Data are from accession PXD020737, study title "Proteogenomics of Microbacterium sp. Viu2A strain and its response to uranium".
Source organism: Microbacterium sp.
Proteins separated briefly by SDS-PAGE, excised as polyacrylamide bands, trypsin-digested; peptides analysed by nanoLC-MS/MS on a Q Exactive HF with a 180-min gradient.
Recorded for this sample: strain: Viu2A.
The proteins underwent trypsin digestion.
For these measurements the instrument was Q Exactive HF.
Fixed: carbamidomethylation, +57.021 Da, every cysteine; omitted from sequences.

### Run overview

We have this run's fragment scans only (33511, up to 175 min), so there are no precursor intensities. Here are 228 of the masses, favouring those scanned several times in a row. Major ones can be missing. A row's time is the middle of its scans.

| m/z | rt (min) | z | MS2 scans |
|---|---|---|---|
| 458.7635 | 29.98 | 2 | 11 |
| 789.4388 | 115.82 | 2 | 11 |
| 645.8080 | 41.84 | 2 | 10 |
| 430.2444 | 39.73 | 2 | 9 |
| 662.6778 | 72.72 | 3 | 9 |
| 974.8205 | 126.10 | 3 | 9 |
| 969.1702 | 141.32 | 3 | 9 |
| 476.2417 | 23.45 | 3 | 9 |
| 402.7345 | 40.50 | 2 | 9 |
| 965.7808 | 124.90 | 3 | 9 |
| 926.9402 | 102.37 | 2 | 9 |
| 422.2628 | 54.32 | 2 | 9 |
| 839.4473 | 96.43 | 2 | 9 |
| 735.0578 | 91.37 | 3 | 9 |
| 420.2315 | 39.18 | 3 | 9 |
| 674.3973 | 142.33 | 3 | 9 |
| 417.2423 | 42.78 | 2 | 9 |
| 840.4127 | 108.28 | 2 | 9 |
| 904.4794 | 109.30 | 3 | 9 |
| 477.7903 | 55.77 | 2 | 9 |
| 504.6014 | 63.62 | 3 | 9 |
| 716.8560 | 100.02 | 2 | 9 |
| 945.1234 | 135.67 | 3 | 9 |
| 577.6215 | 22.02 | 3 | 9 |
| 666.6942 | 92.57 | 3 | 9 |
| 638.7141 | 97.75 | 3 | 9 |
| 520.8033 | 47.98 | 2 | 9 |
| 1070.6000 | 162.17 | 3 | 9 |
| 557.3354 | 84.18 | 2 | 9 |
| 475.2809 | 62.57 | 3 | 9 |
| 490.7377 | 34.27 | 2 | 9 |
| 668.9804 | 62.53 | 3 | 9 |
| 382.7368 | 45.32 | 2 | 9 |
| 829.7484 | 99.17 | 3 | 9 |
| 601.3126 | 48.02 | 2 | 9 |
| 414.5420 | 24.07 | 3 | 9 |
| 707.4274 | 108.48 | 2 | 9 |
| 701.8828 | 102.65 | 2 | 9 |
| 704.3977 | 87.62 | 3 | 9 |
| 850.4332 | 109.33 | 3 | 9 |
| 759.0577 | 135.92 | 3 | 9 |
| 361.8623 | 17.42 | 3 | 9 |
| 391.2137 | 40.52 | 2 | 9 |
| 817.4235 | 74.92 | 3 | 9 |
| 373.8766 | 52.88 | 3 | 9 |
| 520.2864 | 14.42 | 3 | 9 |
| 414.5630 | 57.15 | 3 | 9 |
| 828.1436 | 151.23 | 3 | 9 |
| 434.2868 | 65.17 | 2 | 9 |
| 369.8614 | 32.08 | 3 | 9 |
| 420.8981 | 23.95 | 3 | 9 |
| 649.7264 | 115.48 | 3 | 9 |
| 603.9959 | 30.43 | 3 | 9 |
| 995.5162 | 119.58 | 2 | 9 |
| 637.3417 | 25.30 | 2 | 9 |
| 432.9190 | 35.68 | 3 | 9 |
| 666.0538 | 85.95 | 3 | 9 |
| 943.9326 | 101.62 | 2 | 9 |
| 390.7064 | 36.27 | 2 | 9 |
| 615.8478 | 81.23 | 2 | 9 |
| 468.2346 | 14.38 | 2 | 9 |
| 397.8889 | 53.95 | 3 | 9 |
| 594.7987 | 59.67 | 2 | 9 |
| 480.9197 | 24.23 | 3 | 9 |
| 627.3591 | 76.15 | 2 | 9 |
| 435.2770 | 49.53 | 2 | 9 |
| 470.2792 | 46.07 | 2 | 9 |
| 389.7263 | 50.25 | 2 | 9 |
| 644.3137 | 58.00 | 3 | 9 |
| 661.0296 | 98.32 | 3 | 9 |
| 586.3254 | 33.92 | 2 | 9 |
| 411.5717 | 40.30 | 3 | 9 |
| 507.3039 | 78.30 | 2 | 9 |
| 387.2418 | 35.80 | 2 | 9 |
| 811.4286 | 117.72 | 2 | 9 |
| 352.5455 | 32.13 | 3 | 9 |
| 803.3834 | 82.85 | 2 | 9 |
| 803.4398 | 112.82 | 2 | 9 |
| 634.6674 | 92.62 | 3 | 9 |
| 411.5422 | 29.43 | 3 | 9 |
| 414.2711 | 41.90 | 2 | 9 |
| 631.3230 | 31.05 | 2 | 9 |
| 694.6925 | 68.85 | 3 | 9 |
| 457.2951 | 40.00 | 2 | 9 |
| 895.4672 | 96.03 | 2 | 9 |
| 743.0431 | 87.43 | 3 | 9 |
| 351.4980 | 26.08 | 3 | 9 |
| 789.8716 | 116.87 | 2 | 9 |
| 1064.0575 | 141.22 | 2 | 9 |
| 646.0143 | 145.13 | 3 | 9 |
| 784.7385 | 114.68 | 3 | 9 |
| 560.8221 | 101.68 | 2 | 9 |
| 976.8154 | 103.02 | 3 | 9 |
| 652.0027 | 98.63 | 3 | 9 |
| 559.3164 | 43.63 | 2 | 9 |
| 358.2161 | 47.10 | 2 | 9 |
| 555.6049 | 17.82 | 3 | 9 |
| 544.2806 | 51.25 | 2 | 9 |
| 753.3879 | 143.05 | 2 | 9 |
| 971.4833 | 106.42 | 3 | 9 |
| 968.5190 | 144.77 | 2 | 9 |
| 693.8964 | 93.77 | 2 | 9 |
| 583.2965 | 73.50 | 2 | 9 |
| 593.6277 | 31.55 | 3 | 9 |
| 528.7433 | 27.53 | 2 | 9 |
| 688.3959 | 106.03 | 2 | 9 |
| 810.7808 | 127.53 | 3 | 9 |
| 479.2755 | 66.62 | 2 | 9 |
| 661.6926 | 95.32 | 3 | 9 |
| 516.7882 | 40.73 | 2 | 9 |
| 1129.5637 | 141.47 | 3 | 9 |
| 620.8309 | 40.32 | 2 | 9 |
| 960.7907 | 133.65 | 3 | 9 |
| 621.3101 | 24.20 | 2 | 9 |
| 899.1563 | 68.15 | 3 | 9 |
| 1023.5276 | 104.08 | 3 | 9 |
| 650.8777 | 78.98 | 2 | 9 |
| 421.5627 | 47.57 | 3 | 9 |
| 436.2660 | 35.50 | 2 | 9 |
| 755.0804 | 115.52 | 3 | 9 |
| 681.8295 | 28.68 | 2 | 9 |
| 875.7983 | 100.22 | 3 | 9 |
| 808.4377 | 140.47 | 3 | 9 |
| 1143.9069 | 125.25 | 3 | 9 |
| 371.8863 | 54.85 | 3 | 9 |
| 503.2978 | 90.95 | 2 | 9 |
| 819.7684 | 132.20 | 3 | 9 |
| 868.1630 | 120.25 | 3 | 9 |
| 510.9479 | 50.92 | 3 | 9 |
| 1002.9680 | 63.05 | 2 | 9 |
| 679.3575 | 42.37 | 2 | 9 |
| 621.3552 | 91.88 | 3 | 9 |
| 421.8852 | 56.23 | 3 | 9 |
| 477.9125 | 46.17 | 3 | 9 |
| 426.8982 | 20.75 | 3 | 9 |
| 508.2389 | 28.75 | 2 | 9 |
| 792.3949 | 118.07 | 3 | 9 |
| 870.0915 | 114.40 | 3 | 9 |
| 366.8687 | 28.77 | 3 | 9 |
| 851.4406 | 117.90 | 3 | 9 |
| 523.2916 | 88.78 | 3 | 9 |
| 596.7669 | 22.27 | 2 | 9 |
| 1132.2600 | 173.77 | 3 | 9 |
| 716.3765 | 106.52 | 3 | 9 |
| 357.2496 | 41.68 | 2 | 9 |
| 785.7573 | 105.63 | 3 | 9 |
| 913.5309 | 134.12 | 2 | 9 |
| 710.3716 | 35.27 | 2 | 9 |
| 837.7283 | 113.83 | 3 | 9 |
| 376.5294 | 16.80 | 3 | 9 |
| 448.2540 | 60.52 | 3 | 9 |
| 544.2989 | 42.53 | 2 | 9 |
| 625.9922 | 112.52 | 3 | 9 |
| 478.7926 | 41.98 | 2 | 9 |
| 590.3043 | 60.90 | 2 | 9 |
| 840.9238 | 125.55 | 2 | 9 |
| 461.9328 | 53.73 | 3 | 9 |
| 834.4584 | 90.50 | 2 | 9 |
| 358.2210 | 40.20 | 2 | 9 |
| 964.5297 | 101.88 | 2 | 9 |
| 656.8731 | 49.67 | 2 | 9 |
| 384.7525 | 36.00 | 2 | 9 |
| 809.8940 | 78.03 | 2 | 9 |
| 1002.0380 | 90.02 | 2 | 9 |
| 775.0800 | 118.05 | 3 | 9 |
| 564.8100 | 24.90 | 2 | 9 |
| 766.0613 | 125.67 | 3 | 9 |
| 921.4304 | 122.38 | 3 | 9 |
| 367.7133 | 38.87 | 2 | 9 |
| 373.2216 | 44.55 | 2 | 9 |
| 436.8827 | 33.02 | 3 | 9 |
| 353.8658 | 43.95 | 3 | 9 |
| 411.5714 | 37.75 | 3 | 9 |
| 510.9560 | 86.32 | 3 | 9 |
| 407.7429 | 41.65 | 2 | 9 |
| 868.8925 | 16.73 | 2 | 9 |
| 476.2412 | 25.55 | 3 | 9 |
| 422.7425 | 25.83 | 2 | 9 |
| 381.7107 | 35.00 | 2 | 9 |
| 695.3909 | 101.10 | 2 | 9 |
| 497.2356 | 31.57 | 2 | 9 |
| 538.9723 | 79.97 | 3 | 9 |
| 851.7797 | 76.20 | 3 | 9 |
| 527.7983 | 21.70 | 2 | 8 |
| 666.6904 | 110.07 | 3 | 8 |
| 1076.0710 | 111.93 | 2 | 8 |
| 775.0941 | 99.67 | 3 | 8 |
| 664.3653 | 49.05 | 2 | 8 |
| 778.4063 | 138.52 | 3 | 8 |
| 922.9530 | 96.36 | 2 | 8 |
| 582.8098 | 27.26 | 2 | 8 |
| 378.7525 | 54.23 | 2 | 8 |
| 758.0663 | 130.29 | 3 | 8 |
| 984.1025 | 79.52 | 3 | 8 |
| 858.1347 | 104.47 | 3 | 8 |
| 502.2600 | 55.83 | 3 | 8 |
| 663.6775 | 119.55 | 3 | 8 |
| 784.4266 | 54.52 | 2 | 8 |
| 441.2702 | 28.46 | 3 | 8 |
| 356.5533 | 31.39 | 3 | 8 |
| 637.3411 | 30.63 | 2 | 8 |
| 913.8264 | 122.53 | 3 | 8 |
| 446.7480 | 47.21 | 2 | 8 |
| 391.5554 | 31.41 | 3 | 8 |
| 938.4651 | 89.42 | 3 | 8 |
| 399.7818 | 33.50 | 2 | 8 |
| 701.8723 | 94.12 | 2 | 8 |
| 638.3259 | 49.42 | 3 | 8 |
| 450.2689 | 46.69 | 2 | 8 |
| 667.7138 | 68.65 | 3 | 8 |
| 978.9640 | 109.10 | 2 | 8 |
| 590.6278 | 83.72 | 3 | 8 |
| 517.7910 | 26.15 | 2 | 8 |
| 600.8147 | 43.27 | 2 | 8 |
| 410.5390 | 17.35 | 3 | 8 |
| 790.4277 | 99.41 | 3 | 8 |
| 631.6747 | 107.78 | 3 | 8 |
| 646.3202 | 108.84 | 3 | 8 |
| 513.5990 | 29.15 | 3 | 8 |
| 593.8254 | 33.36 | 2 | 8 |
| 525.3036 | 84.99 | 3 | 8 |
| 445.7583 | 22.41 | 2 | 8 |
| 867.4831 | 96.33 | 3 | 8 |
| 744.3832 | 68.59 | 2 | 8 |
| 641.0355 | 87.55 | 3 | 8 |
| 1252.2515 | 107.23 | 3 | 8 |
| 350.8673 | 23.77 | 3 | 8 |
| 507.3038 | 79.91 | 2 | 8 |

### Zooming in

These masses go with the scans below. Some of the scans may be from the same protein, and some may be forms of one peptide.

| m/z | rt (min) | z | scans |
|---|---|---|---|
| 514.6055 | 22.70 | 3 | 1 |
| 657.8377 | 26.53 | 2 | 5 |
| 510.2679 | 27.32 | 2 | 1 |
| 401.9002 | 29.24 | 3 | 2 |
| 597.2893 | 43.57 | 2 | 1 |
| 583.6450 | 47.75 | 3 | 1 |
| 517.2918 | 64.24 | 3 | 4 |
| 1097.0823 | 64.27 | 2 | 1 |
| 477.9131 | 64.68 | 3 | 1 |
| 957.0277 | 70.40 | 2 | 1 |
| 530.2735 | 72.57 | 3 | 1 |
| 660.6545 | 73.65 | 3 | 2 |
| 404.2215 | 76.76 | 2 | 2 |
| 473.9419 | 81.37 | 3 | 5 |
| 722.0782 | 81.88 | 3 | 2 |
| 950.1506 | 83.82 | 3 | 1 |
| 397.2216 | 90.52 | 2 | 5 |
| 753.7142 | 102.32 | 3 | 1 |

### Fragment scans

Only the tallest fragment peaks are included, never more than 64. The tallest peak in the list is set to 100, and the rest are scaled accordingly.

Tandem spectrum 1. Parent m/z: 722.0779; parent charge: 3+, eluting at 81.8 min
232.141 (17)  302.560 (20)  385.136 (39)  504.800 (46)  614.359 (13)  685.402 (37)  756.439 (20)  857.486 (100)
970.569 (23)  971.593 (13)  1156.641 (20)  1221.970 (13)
Annotation: 232.141 (y2+), 1156.641 (y12+), 504.800 (b9++)
Suggested sequence: SRIGRLPIDVPAGVTVSVDGR
Match confidence: 60%
Next best: something else 40%

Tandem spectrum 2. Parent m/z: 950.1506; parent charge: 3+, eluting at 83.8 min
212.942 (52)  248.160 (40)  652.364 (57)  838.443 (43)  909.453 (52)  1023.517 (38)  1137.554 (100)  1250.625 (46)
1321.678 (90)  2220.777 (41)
Annotation: 248.160 (y2+), 652.364 (y6+), 838.443 (y8+), 909.453 (y9+), 1023.517 (y10+), 1137.554 (y11+), 1250.625 (y12+), 1321.678 (y13+)
Suggested sequence: IDKAEQGTITNAEGVALNNAADGYALTK
Match confidence: 90%
Next best: none found

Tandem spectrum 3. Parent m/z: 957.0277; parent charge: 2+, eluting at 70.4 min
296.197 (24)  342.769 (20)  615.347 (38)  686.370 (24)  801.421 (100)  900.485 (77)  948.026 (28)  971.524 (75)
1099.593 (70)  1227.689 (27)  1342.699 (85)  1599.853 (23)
Annotation: 615.347 (y6+), 801.421 (y8+), 900.485 (y9+), 971.524 (y10+), 1099.593 (y11+), 1227.689 (y12+), 1342.699 (y13+), 1599.853 (y16+), 686.370 (b7+), 296.197 (b3-H2O+), 948.026 (precursor-H2O++)
Suggested sequence: LTVSGIDKQAVGEAAANIR
Match confidence: 90%
Next best: none found

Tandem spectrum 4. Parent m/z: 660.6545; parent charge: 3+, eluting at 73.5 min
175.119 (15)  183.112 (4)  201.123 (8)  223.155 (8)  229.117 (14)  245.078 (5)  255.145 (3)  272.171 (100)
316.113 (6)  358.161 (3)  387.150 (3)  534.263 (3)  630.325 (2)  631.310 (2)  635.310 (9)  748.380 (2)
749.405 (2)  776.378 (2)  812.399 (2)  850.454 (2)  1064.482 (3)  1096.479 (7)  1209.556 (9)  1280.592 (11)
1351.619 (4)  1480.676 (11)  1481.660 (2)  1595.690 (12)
Annotation: 175.119 (y1+), 272.171 (y2+), 776.378 (y13++), 229.117 (b2+), 358.161 (b3+), 255.145 (y2-NH3+), 201.123 (a2+), 245.078 (internal DE), 316.113 (internal DEA), 387.150 (internal DEAA)
Suggested sequence: IDEAALATRYESLCDPR
Match confidence: 90%
Next best: none found

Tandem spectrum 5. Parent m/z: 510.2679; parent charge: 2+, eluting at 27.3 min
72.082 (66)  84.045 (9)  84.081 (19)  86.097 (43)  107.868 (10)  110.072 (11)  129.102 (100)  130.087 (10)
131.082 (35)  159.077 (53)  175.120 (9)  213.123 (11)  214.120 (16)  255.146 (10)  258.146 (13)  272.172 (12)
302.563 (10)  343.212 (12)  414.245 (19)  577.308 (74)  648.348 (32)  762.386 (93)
Annotation: 175.120 (y1+), 272.172 (y2+), 343.212 (y3+), 414.245 (y4+), 577.308 (y5+), 648.348 (y6+), 762.386 (y7+), 159.077 (b2+), 258.146 (b3+), 255.146 (y2-NH3+), 131.082 (a2+), 214.120 (internal VN), 72.082 (imm. V)
Suggested sequence: SAVNAYAAPR
Match confidence: 99%
Next best: none found

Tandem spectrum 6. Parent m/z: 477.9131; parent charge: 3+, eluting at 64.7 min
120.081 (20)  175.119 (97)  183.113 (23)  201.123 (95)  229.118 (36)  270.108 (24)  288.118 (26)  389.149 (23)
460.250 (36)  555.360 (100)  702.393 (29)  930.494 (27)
Annotation: 175.119 (y1+), 460.250 (y4+), 702.393 (y6+), 930.494 (y8+), 229.118 (b2+), 201.123 (a2+), 389.149 (internal DIC)
Suggested sequence: LDICDINKVADR
Match confidence: 90%
Next best: none found

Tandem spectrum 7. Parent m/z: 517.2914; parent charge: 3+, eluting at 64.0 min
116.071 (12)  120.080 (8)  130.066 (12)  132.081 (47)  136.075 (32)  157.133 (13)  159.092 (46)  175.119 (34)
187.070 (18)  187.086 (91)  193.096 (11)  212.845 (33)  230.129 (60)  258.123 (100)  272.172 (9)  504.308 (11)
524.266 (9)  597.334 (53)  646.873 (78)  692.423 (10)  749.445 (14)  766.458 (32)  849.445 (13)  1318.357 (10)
Annotation: 175.119 (y1+)
Suggested sequence: DSAVAAAQRIHAALR
Match confidence: 60%
Next best: something else 40%

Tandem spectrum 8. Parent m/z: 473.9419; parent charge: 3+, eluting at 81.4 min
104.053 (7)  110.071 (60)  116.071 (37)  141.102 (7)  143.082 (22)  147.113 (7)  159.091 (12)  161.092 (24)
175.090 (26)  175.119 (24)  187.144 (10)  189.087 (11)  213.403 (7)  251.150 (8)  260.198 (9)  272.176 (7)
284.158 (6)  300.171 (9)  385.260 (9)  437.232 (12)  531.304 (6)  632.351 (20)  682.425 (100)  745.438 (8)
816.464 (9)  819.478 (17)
Annotation: 175.119 (y1+), 385.260 (y3+), 682.425 (y6+), 819.478 (y7+), 189.087 (b2+), 284.158 (b3-H2O+), 161.092 (a2+), 251.150 (internal IH), 272.176 (internal IW-CO), 300.171 (internal IW), 437.232 (internal WIH), 110.071 (imm. H), 159.091 (imm. W)
Suggested sequence: STIWIHPSIPLR
Match confidence: 30%
Next best: STIWLHPSIPLR 30%; STLWLHPSIPLR 30%
The I/L forms fit the peaks equally well.

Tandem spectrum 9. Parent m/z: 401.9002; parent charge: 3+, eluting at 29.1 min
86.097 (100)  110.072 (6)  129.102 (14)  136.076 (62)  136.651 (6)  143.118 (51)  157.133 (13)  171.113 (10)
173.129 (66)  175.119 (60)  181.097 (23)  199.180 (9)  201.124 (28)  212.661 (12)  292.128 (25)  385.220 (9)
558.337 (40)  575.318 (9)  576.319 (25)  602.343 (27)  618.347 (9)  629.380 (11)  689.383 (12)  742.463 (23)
Annotation: 175.119 (y1+), 558.337 (y5+), 629.380 (y6+), 742.463 (y7+), 171.113 (b2+), 575.318 (b5+), 143.118 (a2+), 602.343 (precursor++), 292.128 (internal YQ), 86.097 (imm. L/I), 136.076 (imm. Y)
Suggested sequence: AVYQLAPASKR
Match confidence: 99%
Next best: none found

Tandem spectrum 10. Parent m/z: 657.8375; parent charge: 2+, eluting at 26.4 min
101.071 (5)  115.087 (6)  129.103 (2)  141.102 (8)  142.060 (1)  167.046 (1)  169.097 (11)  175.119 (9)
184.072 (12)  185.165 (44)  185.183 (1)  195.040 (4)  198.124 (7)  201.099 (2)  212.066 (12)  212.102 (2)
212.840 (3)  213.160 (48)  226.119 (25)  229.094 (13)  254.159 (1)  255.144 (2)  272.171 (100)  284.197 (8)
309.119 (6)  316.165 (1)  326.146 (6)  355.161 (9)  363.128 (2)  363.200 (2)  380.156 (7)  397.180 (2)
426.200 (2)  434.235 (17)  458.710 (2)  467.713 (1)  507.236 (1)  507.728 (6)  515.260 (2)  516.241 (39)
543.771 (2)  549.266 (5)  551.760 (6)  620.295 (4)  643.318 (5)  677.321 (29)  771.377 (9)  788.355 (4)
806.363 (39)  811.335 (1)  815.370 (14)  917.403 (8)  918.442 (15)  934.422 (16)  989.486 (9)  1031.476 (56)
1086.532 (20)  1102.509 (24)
Annotation: 175.119 (y1+), 363.200 (y3+), 434.235 (y4+), 549.266 (y5+), 620.295 (y6+), 677.321 (y7+), 806.363 (y8+), 934.422 (y9+), 467.713 (y9++), 1031.476 (y10+), 516.241 (y10++), 1102.509 (y11+), 551.760 (y11++), 213.160 (b2+), 284.197 (b3+), 788.355 (y8-H2O+), 917.403 (y9-NH3+), 458.710 (y9-H2O++), 507.236 (y10-H2O++), 507.728 (y10-NH3++), 185.165 (a2+), 141.102 (internal AP-CO), 169.097 (internal AP), 198.124 (internal PQ-CO), 226.119 (internal PQ), 355.161 (internal PQE), 426.200 (internal APQE), 101.071 (imm. Q)
Suggested sequence: VIAPQEGADASTR
Match confidence: 99%
Next best: none found

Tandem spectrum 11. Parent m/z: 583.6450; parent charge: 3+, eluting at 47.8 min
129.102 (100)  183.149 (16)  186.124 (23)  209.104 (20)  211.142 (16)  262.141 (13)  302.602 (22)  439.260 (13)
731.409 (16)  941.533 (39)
Annotation: 262.141 (y2+), 941.533 (y8+), 209.104 (b2+), 129.102 (y1-H2O+)
Suggested sequence: HAVDAEGKPLIDLQDK
Match confidence: 60%
Next best: something else 40%

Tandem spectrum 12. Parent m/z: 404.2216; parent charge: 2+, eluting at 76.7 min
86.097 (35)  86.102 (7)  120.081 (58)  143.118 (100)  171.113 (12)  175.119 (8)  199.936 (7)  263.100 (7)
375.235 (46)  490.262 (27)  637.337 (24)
Annotation: 175.119 (y1+), 375.235 (y3+), 490.262 (y4+), 637.337 (y5+), 171.113 (b2+), 143.118 (a2+), 86.097 (imm. L/I), 120.081 (imm. F)
Suggested sequence: GLFDLSR
Match confidence: 98%
Next best: none found

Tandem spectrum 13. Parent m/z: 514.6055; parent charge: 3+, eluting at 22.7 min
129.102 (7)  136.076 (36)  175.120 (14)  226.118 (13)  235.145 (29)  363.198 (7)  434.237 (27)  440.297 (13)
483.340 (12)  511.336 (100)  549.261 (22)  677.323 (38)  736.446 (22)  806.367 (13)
Compared with scan 10, this peptide measures about 227.13 Da heavier. Recurring here: scan 10's y1+, y3+, y4+, y5+, y7+ and y8+. Shifted by that mass: scan 10's b2+ to 440.297 (b4+ here), b3+ to 511.336 (b5+ here).
Annotation: 175.120 (y1+), 363.198 (y3+), 434.237 (y4+), 549.261 (y5+), 677.323 (y7+), 806.367 (y8+), 440.297 (b4+), 511.336 (b5+), 736.446 (b7+), 483.340 (a5+), 226.118 (internal PQ)
Suggested sequence: ARVIAPQEGADASTR
Match confidence: 99%
Next best: none found

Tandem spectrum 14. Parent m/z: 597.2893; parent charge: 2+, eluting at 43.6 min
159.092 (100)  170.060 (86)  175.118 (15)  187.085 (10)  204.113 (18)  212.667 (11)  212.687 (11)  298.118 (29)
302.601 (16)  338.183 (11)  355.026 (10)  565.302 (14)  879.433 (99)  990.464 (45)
Annotation: 175.118 (y1+), 338.183 (y2+), 565.302 (y4+), 879.433 (y7+), 990.464 (y8-NH3+), 298.118 (b2-NH3+), 159.092 (imm. W)
Suggested sequence: WQGQENIYR
Match confidence: 99%
Next best: none found

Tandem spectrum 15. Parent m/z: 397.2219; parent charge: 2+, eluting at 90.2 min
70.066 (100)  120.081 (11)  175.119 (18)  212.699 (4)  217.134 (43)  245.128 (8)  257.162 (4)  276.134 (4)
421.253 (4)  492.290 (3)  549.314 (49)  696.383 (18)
Annotation: 175.119 (y1+), 492.290 (y4+), 549.314 (y5+), 245.128 (b2+), 217.134 (a2+), 70.066 (imm. P), 120.081 (imm. F)
Suggested sequence: FPGFLGR
Match confidence: 90%
Next best: none found

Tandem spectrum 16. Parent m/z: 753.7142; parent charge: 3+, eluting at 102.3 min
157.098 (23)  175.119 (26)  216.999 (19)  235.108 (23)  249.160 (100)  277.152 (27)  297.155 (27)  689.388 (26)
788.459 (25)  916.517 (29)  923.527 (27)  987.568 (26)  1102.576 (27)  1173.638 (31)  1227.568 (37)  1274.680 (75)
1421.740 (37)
Annotation: 175.119 (y1+), 689.388 (y6+), 788.459 (y7+), 916.517 (y8+), 987.568 (y9+), 1102.576 (y10+), 1173.638 (y11+), 1274.680 (y12+), 1421.740 (y13+), 277.152 (b2+), 249.160 (a2+), 157.098 (internal VG)
Suggested sequence: IYEDFGLFTADAQVGKDLTR
Match confidence: 99%
Next best: none found

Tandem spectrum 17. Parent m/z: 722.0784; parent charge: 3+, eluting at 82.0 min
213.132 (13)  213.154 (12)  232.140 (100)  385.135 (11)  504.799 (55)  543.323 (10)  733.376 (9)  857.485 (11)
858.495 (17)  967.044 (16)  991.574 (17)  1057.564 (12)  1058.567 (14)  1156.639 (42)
Annotation: 232.140 (y2+), 733.376 (y7+), 1057.564 (y11+), 1156.639 (y12+), 504.799 (b9++), 967.044 (b19++), 991.574 (b9-NH3+), 1058.567 (y11+ 13C)
Suggested sequence: SRIGRLPIDVPAGVTVSVDGR
Match confidence: 60%
Next best: something else 40%

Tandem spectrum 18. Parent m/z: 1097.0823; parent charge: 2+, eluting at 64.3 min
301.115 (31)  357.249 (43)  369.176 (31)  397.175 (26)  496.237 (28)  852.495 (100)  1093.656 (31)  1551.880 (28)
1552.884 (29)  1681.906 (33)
Annotation: 357.249 (y3+), 852.495 (y8+), 1093.656 (y10+), 301.115 (b3+), 397.175 (b4-NH3+), 496.237 (b5-NH3+)
Suggested sequence: QGDIVESGAGADIKPGNNLPLK
Match confidence: 60%
Next best: something else 40%

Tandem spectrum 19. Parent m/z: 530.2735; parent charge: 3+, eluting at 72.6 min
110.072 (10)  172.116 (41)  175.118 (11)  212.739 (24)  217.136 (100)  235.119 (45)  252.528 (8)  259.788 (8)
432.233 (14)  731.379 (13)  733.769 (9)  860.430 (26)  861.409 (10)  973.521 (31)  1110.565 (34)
Annotation: 175.118 (y1+), 432.233 (y3+), 731.379 (y6+), 860.430 (y7+), 973.521 (y8+), 1110.565 (y9+), 217.136 (a2+), 235.119 (internal PH), 110.072 (imm. H)
Suggested sequence: MLPHHIEALDAWR
Match confidence: 99%
Next best: none found

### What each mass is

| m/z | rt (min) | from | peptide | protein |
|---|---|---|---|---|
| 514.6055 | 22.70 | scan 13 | ARVIAPQEGADASTR | Class I SAM-dependent RNA methyltransferase (A0AAD3X3B6) |
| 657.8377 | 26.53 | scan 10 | VIAPQEGADASTR | Class I SAM-dependent RNA methyltransferase (A0AAD3X3B6) |
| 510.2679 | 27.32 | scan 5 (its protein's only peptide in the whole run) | SAVNAYAAPR | NAD(P)-dependent alcohol dehydrogenase (A0ACD4B7N1) (rests on one peptide) |
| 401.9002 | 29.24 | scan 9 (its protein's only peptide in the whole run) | AVYQLAPASKR | AI-2E family transporter (A0AAJ5SGP3) (rests on one peptide) |
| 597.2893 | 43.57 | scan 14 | WQGQENIYR | Transglycosylase domain-containing protein (A0AAJ5V9S9) |
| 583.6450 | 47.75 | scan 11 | HAVDAEGKPLIDLQDK (uncertain) | ppk, if the peptide is right |
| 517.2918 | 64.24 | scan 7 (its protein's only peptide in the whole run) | DSAVAAAQRIHAALR (uncertain) | AraC family transcriptional regulator (A0A4Y3QIM8), if the peptide is right (rests on one peptide) |
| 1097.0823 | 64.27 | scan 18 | QGDIVESGAGADIKPGNNLPLK (uncertain) | rplB, if the peptide is right |
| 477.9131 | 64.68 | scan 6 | LDICDINKVADR | Transglycosylase domain-containing protein (A0AAJ5V9S9) |
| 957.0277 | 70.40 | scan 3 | LTVSGIDKQAVGEAAANIR | rplF |
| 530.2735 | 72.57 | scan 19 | MLPHHIEALDAWR | Phospho-2-dehydro-3-deoxyheptonate aldolase (A0A4Y4B7J5) |
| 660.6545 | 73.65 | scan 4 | IDEAALATRYESLCDPR | Phospho-2-dehydro-3-deoxyheptonate aldolase (A0A4Y4B7J5) |
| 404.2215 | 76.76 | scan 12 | GLFDLSR | ppk |
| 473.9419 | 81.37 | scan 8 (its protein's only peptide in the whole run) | STIWIHPSIPLR (I or L uncertain) | DUF7882 domain-containing protein (A0AAD3ZZH0) (rests on one peptide) |
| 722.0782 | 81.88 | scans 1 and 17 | SRIGRLPIDVPAGVTVSVDGR (uncertain) | rplF, if the peptide is right |
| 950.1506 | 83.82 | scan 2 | IDKAEQGTITNAEGVALNNAADGYALTK | Transglycosylase domain-containing protein (A0AAJ5V9S9) |
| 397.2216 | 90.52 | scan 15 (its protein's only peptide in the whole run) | FPGFLGR | Rieske (2Fe-2S) protein (A0A147F8S8) (rests on one peptide) |
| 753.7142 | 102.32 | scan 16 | IYEDFGLFTADAQVGKDLTR | ppk |

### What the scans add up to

- Scans 2, 6 and 14: 3 peptides of Transglycosylase domain-containing protein (PWF71_13060, A0AAJ5V9S9, Microbacterium maritypicum). These scans cover residues 261-288, 529-540 and 676-684 of its 854 residues.
- Scans 4 and 19: 2 peptides of Phospho-2-dehydro-3-deoxyheptonate aldolase (F6W70_10415, A0A4Y4B7J5, Microbacterium maritypicum). These scans cover residues 1-13 and 410-426 of its 446 residues.
- Scans 10 and 13: 2 peptides of Class I SAM-dependent RNA methyltransferase (F6W70_15270, A0AAD3X3B6, Microbacterium maritypicum). These scans cover residues 44-58 of its 414 residues.
- Scans 12 and 16: 2 peptides of Polyphosphate kinase (ppk, A0AAJ5V9S4, Microbacterium maritypicum). These scans cover residues 323-329 and 495-514 of its 721 residues. Scan 11 may belong here too.